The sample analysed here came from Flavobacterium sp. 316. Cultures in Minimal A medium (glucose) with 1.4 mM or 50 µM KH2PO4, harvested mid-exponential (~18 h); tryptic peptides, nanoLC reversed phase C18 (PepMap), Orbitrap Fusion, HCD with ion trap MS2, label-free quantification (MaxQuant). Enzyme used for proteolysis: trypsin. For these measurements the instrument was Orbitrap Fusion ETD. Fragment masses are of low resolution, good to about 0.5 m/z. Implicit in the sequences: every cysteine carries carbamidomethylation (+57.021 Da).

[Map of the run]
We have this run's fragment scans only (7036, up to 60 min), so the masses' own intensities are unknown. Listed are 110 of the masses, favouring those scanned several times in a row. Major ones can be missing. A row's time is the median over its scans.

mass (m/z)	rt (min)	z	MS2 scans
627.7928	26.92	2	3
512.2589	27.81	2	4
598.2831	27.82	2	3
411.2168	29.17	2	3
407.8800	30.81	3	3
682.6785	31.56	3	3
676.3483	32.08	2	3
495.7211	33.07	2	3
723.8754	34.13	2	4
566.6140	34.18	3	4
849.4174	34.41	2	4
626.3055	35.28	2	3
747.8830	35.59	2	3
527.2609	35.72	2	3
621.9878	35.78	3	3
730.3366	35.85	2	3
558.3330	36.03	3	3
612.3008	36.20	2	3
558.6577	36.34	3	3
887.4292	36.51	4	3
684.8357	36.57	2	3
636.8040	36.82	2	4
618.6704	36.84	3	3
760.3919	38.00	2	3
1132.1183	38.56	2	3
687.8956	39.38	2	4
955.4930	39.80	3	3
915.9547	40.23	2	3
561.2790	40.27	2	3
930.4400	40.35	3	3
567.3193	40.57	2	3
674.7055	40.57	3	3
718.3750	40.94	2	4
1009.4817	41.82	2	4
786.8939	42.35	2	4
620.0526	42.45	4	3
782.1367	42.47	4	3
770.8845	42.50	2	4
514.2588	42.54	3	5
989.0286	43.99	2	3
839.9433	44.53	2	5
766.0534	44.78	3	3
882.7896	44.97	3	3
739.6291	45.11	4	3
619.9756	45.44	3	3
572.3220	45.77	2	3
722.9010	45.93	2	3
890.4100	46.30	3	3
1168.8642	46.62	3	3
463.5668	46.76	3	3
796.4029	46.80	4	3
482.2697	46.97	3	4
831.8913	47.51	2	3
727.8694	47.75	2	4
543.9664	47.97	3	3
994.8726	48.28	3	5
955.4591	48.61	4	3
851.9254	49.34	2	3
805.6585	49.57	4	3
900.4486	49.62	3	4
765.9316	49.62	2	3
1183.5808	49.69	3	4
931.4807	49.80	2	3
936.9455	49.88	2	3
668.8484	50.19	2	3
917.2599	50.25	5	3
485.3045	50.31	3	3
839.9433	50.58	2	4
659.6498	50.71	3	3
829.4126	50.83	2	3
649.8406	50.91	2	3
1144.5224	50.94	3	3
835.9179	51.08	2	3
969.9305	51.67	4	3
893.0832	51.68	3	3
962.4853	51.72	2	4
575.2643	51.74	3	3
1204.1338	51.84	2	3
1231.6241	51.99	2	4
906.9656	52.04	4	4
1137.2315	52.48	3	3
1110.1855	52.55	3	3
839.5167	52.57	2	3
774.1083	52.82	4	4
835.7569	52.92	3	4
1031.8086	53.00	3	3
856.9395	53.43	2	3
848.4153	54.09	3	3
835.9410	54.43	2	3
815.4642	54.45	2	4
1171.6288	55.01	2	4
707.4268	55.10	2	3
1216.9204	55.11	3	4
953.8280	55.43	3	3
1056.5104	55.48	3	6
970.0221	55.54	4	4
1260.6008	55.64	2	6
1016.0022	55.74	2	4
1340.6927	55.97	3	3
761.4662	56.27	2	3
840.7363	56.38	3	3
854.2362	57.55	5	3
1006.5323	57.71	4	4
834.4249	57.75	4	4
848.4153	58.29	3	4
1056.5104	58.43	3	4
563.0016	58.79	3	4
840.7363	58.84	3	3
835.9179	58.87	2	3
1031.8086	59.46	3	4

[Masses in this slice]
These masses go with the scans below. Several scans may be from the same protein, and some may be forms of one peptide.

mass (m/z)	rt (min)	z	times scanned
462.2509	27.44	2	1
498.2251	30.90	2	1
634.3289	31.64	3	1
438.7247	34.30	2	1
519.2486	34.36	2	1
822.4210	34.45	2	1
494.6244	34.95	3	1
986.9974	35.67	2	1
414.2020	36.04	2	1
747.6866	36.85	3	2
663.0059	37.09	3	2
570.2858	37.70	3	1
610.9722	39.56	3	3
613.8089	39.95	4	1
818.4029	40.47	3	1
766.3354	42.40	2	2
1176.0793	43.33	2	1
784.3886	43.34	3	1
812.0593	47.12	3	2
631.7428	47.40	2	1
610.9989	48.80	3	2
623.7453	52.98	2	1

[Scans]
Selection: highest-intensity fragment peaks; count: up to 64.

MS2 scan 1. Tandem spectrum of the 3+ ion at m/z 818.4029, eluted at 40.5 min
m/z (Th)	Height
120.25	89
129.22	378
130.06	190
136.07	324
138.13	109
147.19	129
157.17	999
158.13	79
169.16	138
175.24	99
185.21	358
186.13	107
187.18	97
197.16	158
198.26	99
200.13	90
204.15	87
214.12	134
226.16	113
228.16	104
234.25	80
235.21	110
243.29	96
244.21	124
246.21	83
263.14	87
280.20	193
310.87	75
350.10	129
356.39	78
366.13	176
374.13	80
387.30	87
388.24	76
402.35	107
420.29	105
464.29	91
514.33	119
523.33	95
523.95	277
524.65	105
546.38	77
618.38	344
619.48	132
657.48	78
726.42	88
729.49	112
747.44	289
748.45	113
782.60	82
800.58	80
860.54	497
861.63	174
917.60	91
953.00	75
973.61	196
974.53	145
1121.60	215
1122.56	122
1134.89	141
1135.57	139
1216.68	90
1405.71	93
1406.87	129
Best hit: AISDYMKDNAQNQ[+0.9840]LLESERVK
Probability correct: 50%
Other contenders: AISDYMKDNAQN[+0.9840]QLLESERVK - 35%; AISDYMKDNAQ[+0.9840]NQLLESERVK - 5%
Localization is not certain.
Protein: Gliding motility protein GldO (BB050_00766, A0A1G5KDD9, Flavobacterium anhuiense)
Fragment annotation under the best match: [(129.22, "y1-H2O"), (136.07, "imm(Y)"), (147.19, "y1"), (157.17, "a2"), (185.21, "b2"), (244.21, "a3"), (246.21, "y2"), (387.30, "b4"), (402.35, "y3"), (514.33, "y4-NH3"), (546.38, "b10-H2O 2+"), (618.38, "y5"), (729.49, "y6-H2O"), (747.44, "y6"), (748.45, "y6 iso1"), (860.54, "y7"), (861.63, "y7 iso1"), (973.61, "y8"), (974.53, "y8 iso1"), (1216.68, "y10")]

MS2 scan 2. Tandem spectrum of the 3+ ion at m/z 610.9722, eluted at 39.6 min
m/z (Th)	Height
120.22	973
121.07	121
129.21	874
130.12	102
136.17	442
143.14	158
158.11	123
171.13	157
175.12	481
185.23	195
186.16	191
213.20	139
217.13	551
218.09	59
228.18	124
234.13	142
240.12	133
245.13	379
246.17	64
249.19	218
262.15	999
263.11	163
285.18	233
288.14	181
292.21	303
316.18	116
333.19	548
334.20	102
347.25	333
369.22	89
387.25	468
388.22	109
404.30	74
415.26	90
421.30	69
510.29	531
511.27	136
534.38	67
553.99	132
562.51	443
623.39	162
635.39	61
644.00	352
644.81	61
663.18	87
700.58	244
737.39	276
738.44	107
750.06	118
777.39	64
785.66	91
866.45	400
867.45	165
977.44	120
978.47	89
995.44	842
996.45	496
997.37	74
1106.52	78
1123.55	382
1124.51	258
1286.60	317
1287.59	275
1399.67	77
Best hit: no confident match

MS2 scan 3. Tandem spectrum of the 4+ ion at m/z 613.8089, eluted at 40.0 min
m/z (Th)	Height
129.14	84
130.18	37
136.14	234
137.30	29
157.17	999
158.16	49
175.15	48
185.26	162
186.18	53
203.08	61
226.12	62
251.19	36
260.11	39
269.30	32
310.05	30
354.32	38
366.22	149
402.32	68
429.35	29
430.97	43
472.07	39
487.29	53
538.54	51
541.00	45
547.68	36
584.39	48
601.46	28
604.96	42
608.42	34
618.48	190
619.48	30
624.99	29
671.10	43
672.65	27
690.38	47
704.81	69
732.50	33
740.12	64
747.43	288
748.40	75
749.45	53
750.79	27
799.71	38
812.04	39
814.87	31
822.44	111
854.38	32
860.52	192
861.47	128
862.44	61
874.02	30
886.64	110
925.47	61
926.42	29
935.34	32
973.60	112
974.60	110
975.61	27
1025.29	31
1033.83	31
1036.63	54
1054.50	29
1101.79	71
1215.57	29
Best hit: AISDYMKDNAQNQLLESERVK
Probability correct: 99%
Protein: Gliding motility protein GldO (BB050_00766, A0A1G5KDD9, Flavobacterium anhuiense)
Fragment annotation: [(129.14, "y1-H2O"), (136.14, "imm(Y)"), (157.17, "a2"), (185.26, "b2"), (402.32, "y3"), (487.29, "y8 2+"), (608.42, "y10 2+"), (618.48, "y5"), (672.65, "y11 2+"), (747.43, "y6"), (748.40, "y6 iso1"), (822.44, "y14 2+"), (860.52, "y7"), (861.47, "y7 iso1"), (886.64, "y15 2+"), (973.60, "y8"), (1101.79, "y9")]

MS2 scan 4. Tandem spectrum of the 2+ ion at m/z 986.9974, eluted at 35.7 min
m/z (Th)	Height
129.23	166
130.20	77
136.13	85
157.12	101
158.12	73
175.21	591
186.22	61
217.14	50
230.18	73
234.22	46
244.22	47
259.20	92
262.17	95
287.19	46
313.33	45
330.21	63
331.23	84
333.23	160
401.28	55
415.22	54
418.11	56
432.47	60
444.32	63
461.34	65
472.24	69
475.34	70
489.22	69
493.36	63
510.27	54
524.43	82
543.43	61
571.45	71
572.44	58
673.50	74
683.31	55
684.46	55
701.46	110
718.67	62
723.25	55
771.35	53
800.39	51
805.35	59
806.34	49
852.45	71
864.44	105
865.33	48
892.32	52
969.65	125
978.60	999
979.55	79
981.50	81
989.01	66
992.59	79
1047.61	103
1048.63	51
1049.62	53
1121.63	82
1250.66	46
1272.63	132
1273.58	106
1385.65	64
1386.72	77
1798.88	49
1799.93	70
Best hit: RFNAVVYKEENLYGDR
Probability correct: 90%
Protein: Gliding motility protein GldO (BB050_00766, A0A1G5KDD9, Flavobacterium anhuiense)
Fragment annotation: [(129.23, "a1"), (136.13, "imm(Y)"), (157.12, "y1-H2O"), (175.21, "y1"), (287.19, "b2-NH3"), (330.21, "y3-NH3"), (401.28, "b3-NH3"), (418.11, "b3"), (461.34, "a4"), (472.24, "b4-NH3"), (489.22, "b4"), (510.27, "y4"), (571.45, "b5-NH3"), (1385.65, "y11"), (1799.93, "y15-NH3")]

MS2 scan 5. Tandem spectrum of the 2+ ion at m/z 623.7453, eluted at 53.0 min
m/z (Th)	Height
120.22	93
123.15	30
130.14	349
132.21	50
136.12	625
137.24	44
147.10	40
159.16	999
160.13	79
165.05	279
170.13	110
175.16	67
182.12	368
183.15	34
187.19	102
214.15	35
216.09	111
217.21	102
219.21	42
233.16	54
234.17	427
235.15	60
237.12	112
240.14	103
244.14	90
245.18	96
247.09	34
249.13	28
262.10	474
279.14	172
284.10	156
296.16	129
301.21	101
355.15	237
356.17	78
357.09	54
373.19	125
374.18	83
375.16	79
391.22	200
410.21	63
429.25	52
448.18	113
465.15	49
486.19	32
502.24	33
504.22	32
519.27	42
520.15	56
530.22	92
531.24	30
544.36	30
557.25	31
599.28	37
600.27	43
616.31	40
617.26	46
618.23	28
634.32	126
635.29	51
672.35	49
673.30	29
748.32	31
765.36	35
Best hit: NFEQDMWNY
Probability correct: 99%
Protein: Gliding motility protein GldO (BB050_00766, A0A1G5KDD9, Flavobacterium anhuiense)
Fragment annotation: [(120.22, "imm(F)"), (136.12, "imm(Y)"), (159.16, "imm(W)"), (165.05, "y1-NH3"), (182.12, "y1"), (234.17, "a2"), (244.14, "b2-H2O"), (245.18, "b2-NH3"), (262.10, "b2"), (279.14, "y2-NH3"), (296.16, "y2"), (373.19, "b3-H2O"), (391.22, "b3"), (502.24, "b4-NH3"), (519.27, "b4"), (616.31, "b5-H2O"), (617.26, "b5-NH3"), (634.32, "b5"), (635.29, "b5 iso1"), (748.32, "b6-NH3"), (765.36, "b6")]

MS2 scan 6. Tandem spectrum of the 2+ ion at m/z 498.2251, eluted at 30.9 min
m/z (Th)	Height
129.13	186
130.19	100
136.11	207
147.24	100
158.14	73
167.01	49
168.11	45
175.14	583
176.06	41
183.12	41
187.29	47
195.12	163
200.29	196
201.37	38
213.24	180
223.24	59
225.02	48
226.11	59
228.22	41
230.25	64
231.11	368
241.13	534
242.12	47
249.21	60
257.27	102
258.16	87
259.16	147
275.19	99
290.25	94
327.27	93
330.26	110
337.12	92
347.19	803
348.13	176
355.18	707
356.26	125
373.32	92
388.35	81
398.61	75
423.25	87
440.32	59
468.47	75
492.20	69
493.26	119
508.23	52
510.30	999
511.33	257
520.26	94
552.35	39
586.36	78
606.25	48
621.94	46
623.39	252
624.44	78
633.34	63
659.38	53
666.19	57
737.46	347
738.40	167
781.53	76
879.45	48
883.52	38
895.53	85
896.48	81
Best hit: EENLYGDR
Probability correct: 99%
Protein: Gliding motility protein GldO (BB050_00766, A0A1G5KDD9, Flavobacterium anhuiense)
Fragment annotation: [(136.11, "imm(Y)"), (158.14, "y1-NH3"), (175.14, "y1"), (231.11, "a2"), (241.13, "b2-H2O"), (259.16, "b2"), (290.25, "y2"), (330.26, "y3-NH3"), (347.19, "y3"), (355.18, "b3-H2O"), (373.32, "b3"), (492.20, "y4-H2O"), (493.26, "y4-NH3"), (510.30, "y4"), (511.33, "y4 iso1"), (606.25, "y5-NH3"), (623.39, "y5"), (624.44, "y5 iso1"), (737.46, "y6"), (738.40, "y6 iso1")]

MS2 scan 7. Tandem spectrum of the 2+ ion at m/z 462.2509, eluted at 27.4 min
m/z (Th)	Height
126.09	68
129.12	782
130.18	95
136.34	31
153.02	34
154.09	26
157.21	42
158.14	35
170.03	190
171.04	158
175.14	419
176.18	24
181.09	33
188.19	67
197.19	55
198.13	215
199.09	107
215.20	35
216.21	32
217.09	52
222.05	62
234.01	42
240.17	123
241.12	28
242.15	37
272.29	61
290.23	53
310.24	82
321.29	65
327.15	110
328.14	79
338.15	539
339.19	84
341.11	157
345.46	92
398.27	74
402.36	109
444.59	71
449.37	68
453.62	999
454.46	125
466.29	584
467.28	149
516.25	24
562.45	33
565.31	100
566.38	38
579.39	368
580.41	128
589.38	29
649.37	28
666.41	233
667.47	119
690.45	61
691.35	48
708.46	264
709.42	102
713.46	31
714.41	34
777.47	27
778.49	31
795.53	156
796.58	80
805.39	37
Best hit: QSELKYR
Probability correct: 99%
Protein: Gliding motility protein GldO (BB050_00766, A0A1G5KDD9, Flavobacterium anhuiense)
Fragment annotation: [(157.21, "y1-H2O"), (175.14, "y1"), (188.19, "a2"), (198.13, "b2-H2O"), (290.23, "y4 2+"), (327.15, "b3-H2O"), (338.15, "y2"), (398.27, "y6 2+"), (449.37, "y3-NH3"), (453.62, "p-H2O 2+"), (466.29, "y3"), (467.28, "y3 iso1"), (562.45, "y4-NH3"), (579.39, "y4"), (580.41, "y4 iso1"), (690.45, "y5-H2O"), (708.46, "y5"), (709.42, "y5 iso1"), (777.47, "y6-H2O"), (778.49, "y6-NH3"), (795.53, "y6"), (796.58, "y6 iso1")]

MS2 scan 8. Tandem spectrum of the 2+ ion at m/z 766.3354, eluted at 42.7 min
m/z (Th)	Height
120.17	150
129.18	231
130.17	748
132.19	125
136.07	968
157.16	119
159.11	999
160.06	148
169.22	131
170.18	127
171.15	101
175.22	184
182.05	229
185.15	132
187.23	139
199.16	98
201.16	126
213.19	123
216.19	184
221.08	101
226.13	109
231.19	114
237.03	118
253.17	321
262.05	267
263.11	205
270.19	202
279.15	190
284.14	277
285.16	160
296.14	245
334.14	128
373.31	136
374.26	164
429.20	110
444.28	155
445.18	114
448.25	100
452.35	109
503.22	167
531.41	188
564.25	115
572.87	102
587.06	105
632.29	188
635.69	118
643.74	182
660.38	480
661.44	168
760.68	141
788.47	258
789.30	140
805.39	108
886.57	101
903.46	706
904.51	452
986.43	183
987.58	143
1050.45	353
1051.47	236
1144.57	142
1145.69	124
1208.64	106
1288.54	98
Compared with scan 5, this peptide measures about 285.18 Da heavier. Shared peaks include scan 5's y1 and y2. Shifted by that mass: scan 5's b6 to 1050.45 (b8 here).
Best hit: IRNFEQDM[+15.9949]WNY
Probability correct: 99%
Protein: Gliding motility protein GldO (BB050_00766, A0A1G5KDD9, Flavobacterium anhuiense)
Fragment annotation: [(120.17, "imm(F)"), (136.07, "imm(Y)"), (159.11, "imm(W)"), (182.05, "y1"), (253.17, "b2-NH3"), (270.19, "b2"), (279.15, "y2-NH3"), (296.14, "y2"), (452.35, "b7 2+"), (531.41, "b4"), (660.38, "b5"), (661.44, "b5 iso1"), (788.47, "b6"), (789.30, "b6 iso1"), (903.46, "b7"), (904.51, "b7 iso1"), (1050.45, "b8"), (1051.47, "b8 iso1")]

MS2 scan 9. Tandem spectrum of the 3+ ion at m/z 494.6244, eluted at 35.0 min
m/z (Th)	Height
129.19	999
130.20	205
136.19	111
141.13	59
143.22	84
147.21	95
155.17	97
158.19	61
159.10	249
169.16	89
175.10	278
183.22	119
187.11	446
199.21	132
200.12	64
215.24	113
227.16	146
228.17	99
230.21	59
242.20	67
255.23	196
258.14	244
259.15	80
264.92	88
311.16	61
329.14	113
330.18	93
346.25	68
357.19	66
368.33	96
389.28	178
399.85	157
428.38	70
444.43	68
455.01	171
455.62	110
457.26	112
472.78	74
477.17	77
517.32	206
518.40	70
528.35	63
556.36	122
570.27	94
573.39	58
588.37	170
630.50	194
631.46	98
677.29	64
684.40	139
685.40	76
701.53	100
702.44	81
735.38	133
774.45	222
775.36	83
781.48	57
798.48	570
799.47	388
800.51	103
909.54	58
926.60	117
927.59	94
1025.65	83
Best hit: KAAWVQPALKVDR
Probability correct: 99%
Protein: Dihydroxy-acid dehydratase (ilvD, A0AAC9D341, Flavobacterium anhuiense)
Fragment annotation: [(136.19, "b3 2+"), (158.19, "y1-NH3"), (159.10, "imm(W)"), (175.10, "y1"), (183.22, "b2-NH3"), (389.28, "y3"), (399.85, "y7 2+"), (428.38, "y11 3+"), (457.26, "b4"), (517.32, "y4"), (518.40, "y4 iso1"), (528.35, "a5"), (556.36, "b5"), (630.50, "y5"), (631.46, "y5 iso1"), (677.29, "y12 2+"), (684.40, "b6"), (685.40, "b6 iso1"), (701.53, "y6"), (781.48, "b7"), (798.48, "y7"), (909.54, "y8-NH3"), (926.60, "y8"), (1025.65, "y9")]

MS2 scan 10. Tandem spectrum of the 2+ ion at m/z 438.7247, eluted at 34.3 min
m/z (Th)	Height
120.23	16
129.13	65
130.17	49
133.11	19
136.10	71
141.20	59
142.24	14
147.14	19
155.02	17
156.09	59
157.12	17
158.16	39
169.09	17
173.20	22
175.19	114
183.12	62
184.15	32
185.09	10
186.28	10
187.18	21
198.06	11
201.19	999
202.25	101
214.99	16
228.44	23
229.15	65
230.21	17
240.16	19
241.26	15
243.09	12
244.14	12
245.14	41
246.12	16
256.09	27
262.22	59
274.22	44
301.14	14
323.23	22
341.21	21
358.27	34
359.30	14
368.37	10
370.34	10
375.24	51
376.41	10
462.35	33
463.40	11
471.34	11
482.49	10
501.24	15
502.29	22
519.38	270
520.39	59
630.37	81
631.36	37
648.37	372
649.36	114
Best hit: DIEGSLSR
Probability correct: 99%
Protein: Gliding motility protein GldO (BB050_00766, A0A1G5KDD9, Flavobacterium anhuiense)
Fragment annotation: [(158.16, "y1-NH3"), (175.19, "y1"), (201.19, "a2"), (229.15, "b2"), (245.14, "y2-NH3"), (262.22, "y2"), (375.24, "y3"), (376.41, "y3 iso1"), (462.35, "y4"), (463.40, "y4 iso1"), (519.38, "y5"), (520.39, "y5 iso1"), (630.37, "y6-H2O"), (648.37, "y6"), (649.36, "y6 iso1")]

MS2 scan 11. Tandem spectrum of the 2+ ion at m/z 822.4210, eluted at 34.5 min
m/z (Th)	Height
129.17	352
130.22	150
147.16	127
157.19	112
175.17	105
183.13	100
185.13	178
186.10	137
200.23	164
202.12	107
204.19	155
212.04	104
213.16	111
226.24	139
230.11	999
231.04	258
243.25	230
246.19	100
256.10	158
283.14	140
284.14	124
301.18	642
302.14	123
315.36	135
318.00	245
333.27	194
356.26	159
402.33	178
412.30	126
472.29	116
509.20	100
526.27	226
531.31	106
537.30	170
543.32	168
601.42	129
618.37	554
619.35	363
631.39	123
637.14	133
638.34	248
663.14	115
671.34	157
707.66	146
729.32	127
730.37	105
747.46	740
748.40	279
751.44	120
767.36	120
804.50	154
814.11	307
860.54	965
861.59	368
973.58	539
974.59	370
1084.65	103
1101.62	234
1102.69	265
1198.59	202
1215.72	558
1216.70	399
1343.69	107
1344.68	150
Compared with scan 3, the neutral mass is about 808.38 Da lighter. Recurring here: scan 3's y3, y5, y6, y7, y8 and y9.
Best hit: DNAQNQLLESERVK
Probability correct: 99%
Protein: Gliding motility protein GldO (BB050_00766, A0A1G5KDD9, Flavobacterium anhuiense)
Fragment annotation: [(129.17, "y1-H2O"), (147.16, "y1"), (202.12, "a2"), (212.04, "b2-H2O"), (213.16, "b2-NH3"), (230.11, "b2"), (246.19, "y2"), (283.14, "b3-H2O"), (301.18, "b3"), (402.33, "y3"), (526.27, "b5-NH3"), (531.31, "y4"), (543.32, "b5"), (601.42, "y5-NH3"), (618.37, "y5"), (671.34, "b6"), (747.46, "y6"), (748.40, "y6 iso1"), (767.36, "b7-NH3"), (860.54, "y7"), (861.59, "y7 iso1"), (973.58, "y8"), (974.59, "y8 iso1"), (1084.65, "y9-NH3"), (1101.62, "y9"), (1215.72, "y10"), (1216.70, "y10 iso1"), (1343.69, "y11")]

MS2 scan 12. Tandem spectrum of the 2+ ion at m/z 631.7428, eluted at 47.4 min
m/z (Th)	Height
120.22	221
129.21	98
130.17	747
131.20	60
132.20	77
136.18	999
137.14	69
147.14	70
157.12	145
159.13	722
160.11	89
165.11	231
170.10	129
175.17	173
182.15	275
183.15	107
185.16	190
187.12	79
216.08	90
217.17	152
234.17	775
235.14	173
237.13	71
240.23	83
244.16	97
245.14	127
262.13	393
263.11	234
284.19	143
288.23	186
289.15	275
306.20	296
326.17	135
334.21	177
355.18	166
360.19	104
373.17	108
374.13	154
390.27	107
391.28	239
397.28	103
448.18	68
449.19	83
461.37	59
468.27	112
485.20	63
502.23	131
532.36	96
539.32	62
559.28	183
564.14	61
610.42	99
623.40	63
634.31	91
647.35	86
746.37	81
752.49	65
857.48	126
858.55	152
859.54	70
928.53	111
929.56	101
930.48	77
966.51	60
Against scan 5, this peptide measures about 15.99 Da heavier. Shared peaks include that scan's b2, b3, b5 and y1.
Best hit: NFEQDM[+15.9949]WNY
Probability correct: 95%
Protein: Gliding motility protein GldO (BB050_00766, A0A1G5KDD9, Flavobacterium anhuiense)
Fragment annotation: [(120.22, "imm(F)"), (136.18, "imm(Y)"), (159.13, "imm(W)"), (182.15, "y1"), (234.17, "a2"), (244.16, "b2-H2O"), (245.14, "b2-NH3"), (262.13, "b2"), (373.17, "b3-H2O"), (374.13, "b3-NH3"), (391.28, "b3"), (502.23, "b4-NH3"), (634.31, "b5")]

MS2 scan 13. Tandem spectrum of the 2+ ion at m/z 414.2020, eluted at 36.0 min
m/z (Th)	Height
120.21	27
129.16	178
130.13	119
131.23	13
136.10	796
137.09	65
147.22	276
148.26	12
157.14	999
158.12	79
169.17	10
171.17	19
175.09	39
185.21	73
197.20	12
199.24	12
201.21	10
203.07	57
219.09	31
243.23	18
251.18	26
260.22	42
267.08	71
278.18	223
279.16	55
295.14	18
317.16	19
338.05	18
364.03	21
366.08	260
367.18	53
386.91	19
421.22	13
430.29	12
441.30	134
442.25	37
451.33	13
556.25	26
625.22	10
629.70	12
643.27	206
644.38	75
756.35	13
Best hit: AISDYMK
Probability correct: 99%
Protein: Gliding motility protein GldO (BB050_00766, A0A1G5KDD9, Flavobacterium anhuiense)
Fragment annotation: [(129.16, "y1-H2O"), (136.10, "imm(Y)"), (147.22, "y1"), (157.14, "a2"), (185.21, "b2"), (260.22, "y2-H2O"), (278.18, "y2"), (441.30, "y3"), (442.25, "y3 iso1"), (556.25, "y4"), (643.27, "y5"), (644.38, "y5 iso1")]

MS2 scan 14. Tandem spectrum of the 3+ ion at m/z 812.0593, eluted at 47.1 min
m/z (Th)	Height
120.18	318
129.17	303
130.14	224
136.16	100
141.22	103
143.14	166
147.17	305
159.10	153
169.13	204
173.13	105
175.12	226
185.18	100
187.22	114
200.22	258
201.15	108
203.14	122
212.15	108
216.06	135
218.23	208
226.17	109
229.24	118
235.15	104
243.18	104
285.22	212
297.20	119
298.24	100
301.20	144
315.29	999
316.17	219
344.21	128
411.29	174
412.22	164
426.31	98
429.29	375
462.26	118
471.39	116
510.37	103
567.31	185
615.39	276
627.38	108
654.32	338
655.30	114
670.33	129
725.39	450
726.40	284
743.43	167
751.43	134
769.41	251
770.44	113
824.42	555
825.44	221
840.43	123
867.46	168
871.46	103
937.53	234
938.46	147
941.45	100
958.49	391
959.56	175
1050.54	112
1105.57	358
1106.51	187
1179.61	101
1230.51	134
Best hit: AAGLADQ[+0.9840]GVATSADVFSQQWNPAK selected as M+1
Probability correct: 55%
Other contenders: AAGLADQGVATSADVFSQQWNPAK selected as M+2 - 30%
Either deamidation, or the instrument picked a heavier isotope.
Protein: Type IX secretion system protein PorV domain-containing protein (BB050_01061, A0AAC9D017, Flavobacterium anhuiense)
Fragment annotation under the best match: [(120.18, "imm(F)"), (129.17, "y1-H2O"), (143.14, "b2"), (147.17, "y1"), (159.10, "imm(W)"), (200.22, "b3 or y2-H2O"), (218.23, "y2"), (285.22, "a4"), (315.29, "y3"), (411.29, "y4-H2O"), (429.29, "y4"), (615.39, "y5"), (725.39, "y6-H2O"), (743.43, "y6"), (871.46, "y7"), (958.49, "y8"), (959.56, "y8 iso1"), (1105.57, "y9"), (1106.51, "y9 iso1")]

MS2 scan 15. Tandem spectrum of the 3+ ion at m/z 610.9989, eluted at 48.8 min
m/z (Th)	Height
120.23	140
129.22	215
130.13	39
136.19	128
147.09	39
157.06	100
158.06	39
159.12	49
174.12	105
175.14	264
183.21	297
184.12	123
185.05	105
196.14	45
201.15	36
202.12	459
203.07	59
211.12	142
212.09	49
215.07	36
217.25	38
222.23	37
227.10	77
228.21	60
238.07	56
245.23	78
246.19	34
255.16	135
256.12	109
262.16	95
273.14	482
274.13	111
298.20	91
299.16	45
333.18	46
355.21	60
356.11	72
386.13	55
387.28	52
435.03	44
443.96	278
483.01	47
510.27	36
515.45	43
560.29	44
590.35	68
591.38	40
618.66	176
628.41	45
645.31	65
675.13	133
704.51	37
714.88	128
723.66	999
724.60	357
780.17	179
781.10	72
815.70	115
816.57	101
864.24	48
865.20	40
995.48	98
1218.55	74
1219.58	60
Best hit: NSALPISFDQILNSRR
Probability correct: 99%
Protein: Gliding motility protein GldO (BB050_00766, A0A1G5KDD9, Flavobacterium anhuiense)
Fragment annotation: [(120.23, "imm(F)"), (157.06, "y1-H2O"), (174.12, "a2"), (175.14, "y1"), (202.12, "b2"), (245.23, "a3"), (255.16, "b3-H2O"), (273.14, "b3"), (386.13, "b4"), (443.96, "y7 2+"), (618.66, "y10 2+"), (628.41, "y5-NH3"), (645.31, "y5"), (675.13, "y11 2+"), (714.88, "y12-NH3 2+ or y12-H2O 2+"), (723.66, "y12 2+"), (780.17, "y13 2+"), (815.70, "y14 2+")]

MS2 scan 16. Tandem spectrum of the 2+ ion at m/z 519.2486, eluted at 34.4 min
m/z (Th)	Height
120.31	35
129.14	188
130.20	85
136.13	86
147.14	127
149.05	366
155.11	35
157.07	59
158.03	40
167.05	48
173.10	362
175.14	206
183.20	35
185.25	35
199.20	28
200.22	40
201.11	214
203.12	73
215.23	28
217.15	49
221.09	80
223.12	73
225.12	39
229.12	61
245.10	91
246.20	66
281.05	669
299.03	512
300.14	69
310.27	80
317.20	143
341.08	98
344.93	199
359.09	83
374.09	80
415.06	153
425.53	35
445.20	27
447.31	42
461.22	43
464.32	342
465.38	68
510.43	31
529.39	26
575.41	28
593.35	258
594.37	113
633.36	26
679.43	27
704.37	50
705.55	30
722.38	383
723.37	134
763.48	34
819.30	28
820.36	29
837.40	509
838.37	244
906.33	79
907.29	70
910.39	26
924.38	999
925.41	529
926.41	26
Best hit: ISDEEFAAR
Probability correct: 99%
Protein: Dihydroxy-acid dehydratase (ilvD, A0AAC9D341, Flavobacterium anhuiense)
Fragment annotation: [(157.07, "y1-H2O"), (173.10, "a2"), (175.14, "y1"), (183.20, "b2-H2O"), (201.11, "b2"), (229.12, "y2-NH3"), (246.20, "y2"), (317.20, "y3"), (445.20, "b4"), (447.31, "y4-NH3"), (464.32, "y4"), (465.38, "y4 iso1"), (575.41, "y5-H2O"), (593.35, "y5"), (594.37, "y5 iso1"), (704.37, "y6-H2O"), (705.55, "y6-H2O iso1"), (722.38, "y6"), (723.37, "y6 iso1"), (819.30, "y7-H2O"), (820.36, "y7-NH3"), (837.40, "y7"), (838.37, "y7 iso1"), (906.33, "y8-H2O"), (924.38, "y8"), (925.41, "y8 iso1")]

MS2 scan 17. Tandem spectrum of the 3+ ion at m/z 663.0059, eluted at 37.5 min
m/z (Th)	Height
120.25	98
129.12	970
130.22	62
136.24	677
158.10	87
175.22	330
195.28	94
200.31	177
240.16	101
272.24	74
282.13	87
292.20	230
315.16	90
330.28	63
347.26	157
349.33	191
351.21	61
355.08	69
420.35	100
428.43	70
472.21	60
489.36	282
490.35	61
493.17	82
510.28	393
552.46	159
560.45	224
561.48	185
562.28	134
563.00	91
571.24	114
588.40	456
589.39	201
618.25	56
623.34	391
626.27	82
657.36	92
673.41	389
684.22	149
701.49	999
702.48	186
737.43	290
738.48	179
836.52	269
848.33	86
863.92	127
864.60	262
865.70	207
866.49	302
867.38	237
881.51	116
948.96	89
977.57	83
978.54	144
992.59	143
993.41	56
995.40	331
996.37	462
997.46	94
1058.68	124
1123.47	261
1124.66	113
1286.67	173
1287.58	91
Best hit: no peptide assigned

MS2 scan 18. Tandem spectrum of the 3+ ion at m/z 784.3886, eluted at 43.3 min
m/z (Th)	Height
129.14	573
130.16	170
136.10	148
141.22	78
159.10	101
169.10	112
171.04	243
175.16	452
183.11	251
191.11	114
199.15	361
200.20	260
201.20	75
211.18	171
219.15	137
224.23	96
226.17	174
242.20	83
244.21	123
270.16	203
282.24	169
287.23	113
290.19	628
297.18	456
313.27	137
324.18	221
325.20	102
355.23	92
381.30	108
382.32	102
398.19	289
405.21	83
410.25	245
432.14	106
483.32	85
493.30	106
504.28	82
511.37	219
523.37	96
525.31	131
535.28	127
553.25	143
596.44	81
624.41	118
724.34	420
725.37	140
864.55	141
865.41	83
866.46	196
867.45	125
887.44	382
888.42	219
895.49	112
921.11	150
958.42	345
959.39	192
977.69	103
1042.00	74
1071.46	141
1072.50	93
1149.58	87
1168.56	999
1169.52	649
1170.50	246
Best hit: TPAQLISDNDKPLAYGYVDDR
Probability correct: 99%
Protein: Gliding motility protein GldO (BB050_00766, A0A1G5KDD9, Flavobacterium anhuiense)
Fragment annotation: [(136.10, "imm(Y)"), (175.16, "y1"), (199.15, "b2"), (242.20, "a3"), (270.16, "b3"), (290.19, "y2"), (398.19, "b4"), (405.21, "y3"), (483.32, "a5"), (493.30, "b5-H2O"), (504.28, "y4"), (511.37, "b5"), (596.44, "a6"), (624.41, "b6"), (724.34, "y6"), (725.37, "y6 iso1"), (864.55, "y15 2+"), (887.44, "y7"), (888.42, "y7 iso1"), (921.11, "y16 2+"), (958.42, "y8"), (959.39, "y8 iso1"), (977.69, "y17 2+"), (1042.00, "y18 2+"), (1071.46, "y9"), (1072.50, "y9 iso1"), (1168.56, "y10"), (1169.52, "y10 iso1")]

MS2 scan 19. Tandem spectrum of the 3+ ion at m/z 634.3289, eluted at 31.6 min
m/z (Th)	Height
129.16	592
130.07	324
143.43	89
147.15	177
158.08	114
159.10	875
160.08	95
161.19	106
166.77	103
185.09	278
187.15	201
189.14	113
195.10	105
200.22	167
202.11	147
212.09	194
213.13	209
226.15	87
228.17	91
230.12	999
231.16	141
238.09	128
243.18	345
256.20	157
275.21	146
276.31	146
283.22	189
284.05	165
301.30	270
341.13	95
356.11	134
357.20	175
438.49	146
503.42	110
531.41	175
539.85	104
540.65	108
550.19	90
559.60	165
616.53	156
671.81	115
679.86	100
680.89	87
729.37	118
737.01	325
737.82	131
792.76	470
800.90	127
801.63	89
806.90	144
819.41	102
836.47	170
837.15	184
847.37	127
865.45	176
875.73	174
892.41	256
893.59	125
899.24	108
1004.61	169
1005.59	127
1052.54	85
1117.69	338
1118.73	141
Relative to scan 11, the neutral mass is about 257.14 Da heavier. Shared peaks include that scan's b2, b3 and y1. Moved by the same mass: scan 11's y2 to 503.42 (y4 here), y6 to 1004.61 (y8 here), y7 to 1117.69 (y9 here).
Best hit: DNAQNQLLESERVKEK
Probability correct: 99%
Protein: Gliding motility protein GldO (BB050_00766, A0A1G5KDD9, Flavobacterium anhuiense)
Fragment annotation: [(129.16, "y1-H2O"), (147.15, "y1"), (202.11, "a2"), (212.09, "b2-H2O"), (213.13, "b2-NH3"), (230.12, "b2"), (276.31, "y2"), (301.30, "b3"), (438.49, "y7 2+"), (503.42, "y4"), (559.60, "y9 2+"), (679.86, "y11 2+"), (737.01, "y12 2+"), (836.47, "y14 2+"), (1004.61, "y8"), (1005.59, "y8 iso1"), (1117.69, "y9"), (1118.73, "y9 iso1")]

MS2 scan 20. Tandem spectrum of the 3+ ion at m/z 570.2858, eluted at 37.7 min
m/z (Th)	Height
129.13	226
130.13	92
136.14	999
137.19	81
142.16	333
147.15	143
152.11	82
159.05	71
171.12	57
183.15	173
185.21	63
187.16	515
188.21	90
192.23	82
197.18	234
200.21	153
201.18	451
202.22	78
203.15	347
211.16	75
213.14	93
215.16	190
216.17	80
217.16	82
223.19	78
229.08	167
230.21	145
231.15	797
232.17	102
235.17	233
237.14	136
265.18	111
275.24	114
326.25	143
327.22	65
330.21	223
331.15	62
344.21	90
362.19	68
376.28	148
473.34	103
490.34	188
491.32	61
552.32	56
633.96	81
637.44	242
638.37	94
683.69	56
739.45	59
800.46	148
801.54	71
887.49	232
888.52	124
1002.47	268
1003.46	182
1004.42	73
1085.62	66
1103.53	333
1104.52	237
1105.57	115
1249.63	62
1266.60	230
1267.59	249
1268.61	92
Best hit: ITEVYTDSYFNTKK
Probability correct: 99%
Protein: Gliding motility protein GldO (BB050_00766, A0A1G5KDD9, Flavobacterium anhuiense)
Fragment annotation: [(129.13, "y1-H2O"), (136.14, "imm(Y)"), (147.15, "y1"), (187.16, "a2"), (197.18, "b2-H2O"), (215.16, "b2"), (275.24, "y2"), (326.25, "b3-H2O"), (344.21, "b3"), (376.28, "y3"), (473.34, "y4-NH3"), (490.34, "y4"), (491.32, "y4 iso1"), (552.32, "y9 2+"), (633.96, "y10 2+"), (637.44, "y5"), (638.37, "y5 iso1"), (683.69, "y11 2+"), (800.46, "y6"), (801.54, "y6 iso1"), (887.49, "y7"), (888.52, "y7 iso1"), (1002.47, "y8"), (1003.46, "y8 iso1"), (1085.62, "y9-H2O"), (1103.53, "y9"), (1104.52, "y9 iso1"), (1249.63, "y10-NH3"), (1266.60, "y10")]

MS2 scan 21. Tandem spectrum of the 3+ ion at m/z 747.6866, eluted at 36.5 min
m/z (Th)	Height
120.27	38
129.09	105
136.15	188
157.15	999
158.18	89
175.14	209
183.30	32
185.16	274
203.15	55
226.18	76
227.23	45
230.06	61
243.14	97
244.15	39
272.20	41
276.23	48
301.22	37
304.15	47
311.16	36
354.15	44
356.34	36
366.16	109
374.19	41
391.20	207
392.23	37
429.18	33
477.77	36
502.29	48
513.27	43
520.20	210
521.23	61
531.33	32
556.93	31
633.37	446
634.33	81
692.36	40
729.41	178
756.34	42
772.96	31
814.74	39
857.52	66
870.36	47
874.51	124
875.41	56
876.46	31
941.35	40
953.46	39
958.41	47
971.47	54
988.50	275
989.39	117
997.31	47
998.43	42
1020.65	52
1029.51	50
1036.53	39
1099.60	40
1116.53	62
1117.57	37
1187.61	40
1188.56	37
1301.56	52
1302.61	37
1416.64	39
Best hit: AISDYM[+15.9949]KDNAQNQLLESER
Probability correct: 99%
Protein: Gliding motility protein GldO (BB050_00766, A0A1G5KDD9, Flavobacterium anhuiense)
Fragment annotation: [(136.15, "imm(Y)"), (157.15, "a2 or y1-H2O"), (175.14, "y1"), (185.16, "b2"), (272.20, "b3"), (304.15, "y2"), (391.20, "y3"), (392.23, "y3 iso1"), (502.29, "y4-H2O"), (520.20, "y4"), (521.23, "y4 iso1"), (633.37, "y5"), (634.33, "y5 iso1"), (729.41, "y6-NH3"), (772.96, "y13 2+"), (857.52, "y7-NH3"), (874.51, "y7"), (875.41, "y7 iso1"), (971.47, "y8-NH3"), (988.50, "y8"), (989.39, "y8 iso1"), (1036.53, "b9-H2O"), (1116.53, "y9"), (1117.57, "y9 iso1"), (1187.61, "y10"), (1188.56, "y10 iso1"), (1301.56, "y11"), (1302.61, "y11 iso1"), (1416.64, "y12")]

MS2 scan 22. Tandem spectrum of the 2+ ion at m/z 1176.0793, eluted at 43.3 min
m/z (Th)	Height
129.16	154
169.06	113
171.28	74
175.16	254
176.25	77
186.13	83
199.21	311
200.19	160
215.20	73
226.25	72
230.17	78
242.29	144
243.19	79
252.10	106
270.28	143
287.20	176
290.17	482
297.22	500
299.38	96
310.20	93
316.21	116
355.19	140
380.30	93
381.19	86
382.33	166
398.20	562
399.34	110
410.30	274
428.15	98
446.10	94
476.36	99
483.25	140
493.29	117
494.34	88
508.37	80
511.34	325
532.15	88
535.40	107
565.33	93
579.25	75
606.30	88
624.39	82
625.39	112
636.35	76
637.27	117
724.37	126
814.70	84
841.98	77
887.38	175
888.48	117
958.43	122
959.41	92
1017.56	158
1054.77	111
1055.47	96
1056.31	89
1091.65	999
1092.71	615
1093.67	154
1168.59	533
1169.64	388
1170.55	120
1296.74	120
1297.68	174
The same neutral mass as scan 18, at another charge and at about the same time. Recurring here: that scan's b5, b6, y1, y2, y6, y7, y8 and y10.
Best hit: TPAQLISDNDKPLAYGYVDDR
Probability correct: 99%
Protein: Gliding motility protein GldO (BB050_00766, A0A1G5KDD9, Flavobacterium anhuiense)
Fragment annotation: [(171.28, "a2"), (175.16, "y1"), (199.21, "b2"), (242.29, "a3"), (252.10, "b3-H2O"), (270.28, "b3"), (290.17, "y2"), (380.30, "b4-H2O"), (398.20, "b4"), (399.34, "b4 iso1"), (483.25, "a5"), (493.29, "b5-H2O"), (511.34, "b5"), (606.30, "b6-H2O"), (624.39, "b6"), (724.37, "y6"), (887.38, "y7"), (888.48, "y7 iso1"), (958.43, "y8"), (959.41, "y8 iso1"), (1055.47, "b10"), (1168.59, "y10"), (1169.64, "y10 iso1"), (1296.74, "y11")]

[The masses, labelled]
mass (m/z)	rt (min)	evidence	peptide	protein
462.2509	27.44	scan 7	QSELKYR	Gliding motility protein GldO (A0A1G5KDD9)
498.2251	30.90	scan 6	EENLYGDR	Gliding motility protein GldO (A0A1G5KDD9)
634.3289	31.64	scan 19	DNAQNQLLESERVKEK	Gliding motility protein GldO (A0A1G5KDD9)
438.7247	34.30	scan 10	DIEGSLSR	Gliding motility protein GldO (A0A1G5KDD9)
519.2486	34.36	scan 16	ISDEEFAAR	ilvD
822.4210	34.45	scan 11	DNAQNQLLESERVK	Gliding motility protein GldO (A0A1G5KDD9)
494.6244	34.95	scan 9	KAAWVQPALKVDR	ilvD
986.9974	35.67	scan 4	RFNAVVYKEENLYGDR	Gliding motility protein GldO (A0A1G5KDD9)
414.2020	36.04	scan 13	AISDYMK	Gliding motility protein GldO (A0A1G5KDD9)
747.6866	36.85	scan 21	AISDYM[+15.9949]KDNAQNQLLESER	Gliding motility protein GldO (A0A1G5KDD9)
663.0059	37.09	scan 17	unknown	-
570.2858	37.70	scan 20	ITEVYTDSYFNTKK	Gliding motility protein GldO (A0A1G5KDD9)
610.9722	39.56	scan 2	unknown	-
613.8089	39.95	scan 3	AISDYMKDNAQNQLLESERVK	Gliding motility protein GldO (A0A1G5KDD9)
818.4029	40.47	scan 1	AISDYMKDNAQNQ[+0.9840]LLESERVK (site uncertain)	Gliding motility protein GldO (A0A1G5KDD9)
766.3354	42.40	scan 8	IRNFEQDM[+15.9949]WNY	Gliding motility protein GldO (A0A1G5KDD9)
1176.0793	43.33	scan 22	TPAQLISDNDKPLAYGYVDDR	Gliding motility protein GldO (A0A1G5KDD9)
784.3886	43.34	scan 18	TPAQLISDNDKPLAYGYVDDR	Gliding motility protein GldO (A0A1G5KDD9)
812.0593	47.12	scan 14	AAGLADQ[+0.9840]GVATSADVFSQQWNPAK selected as M+1 (uncertain)	Type IX secretion system protein PorV domain-containing protein (A0AAC9D017)
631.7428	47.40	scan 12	NFEQDM[+15.9949]WNY	Gliding motility protein GldO (A0A1G5KDD9)
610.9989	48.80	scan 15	NSALPISFDQILNSRR	Gliding motility protein GldO (A0A1G5KDD9)
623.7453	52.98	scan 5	NFEQDMWNY	Gliding motility protein GldO (A0A1G5KDD9)

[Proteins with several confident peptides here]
- Scans 1, 3, 4, 5, 6, 7, 8, 10, 11, 12, 13, 15, 18, 19, 20, 21 and 22: 14 peptides of Gliding motility protein GldO (BB050_00766, A0A1G5KDD9, Flavobacterium anhuiense). These scans cover residues 38-58, 109-122, 126-133, 213-219 and 265-329 of its 329 residues.
- Scans 9 and 16: 2 peptides of Dihydroxy-acid dehydratase (ilvD, A0AAC9D341, Flavobacterium anhuiense). These scans cover residues 515-536 of its 557 residues.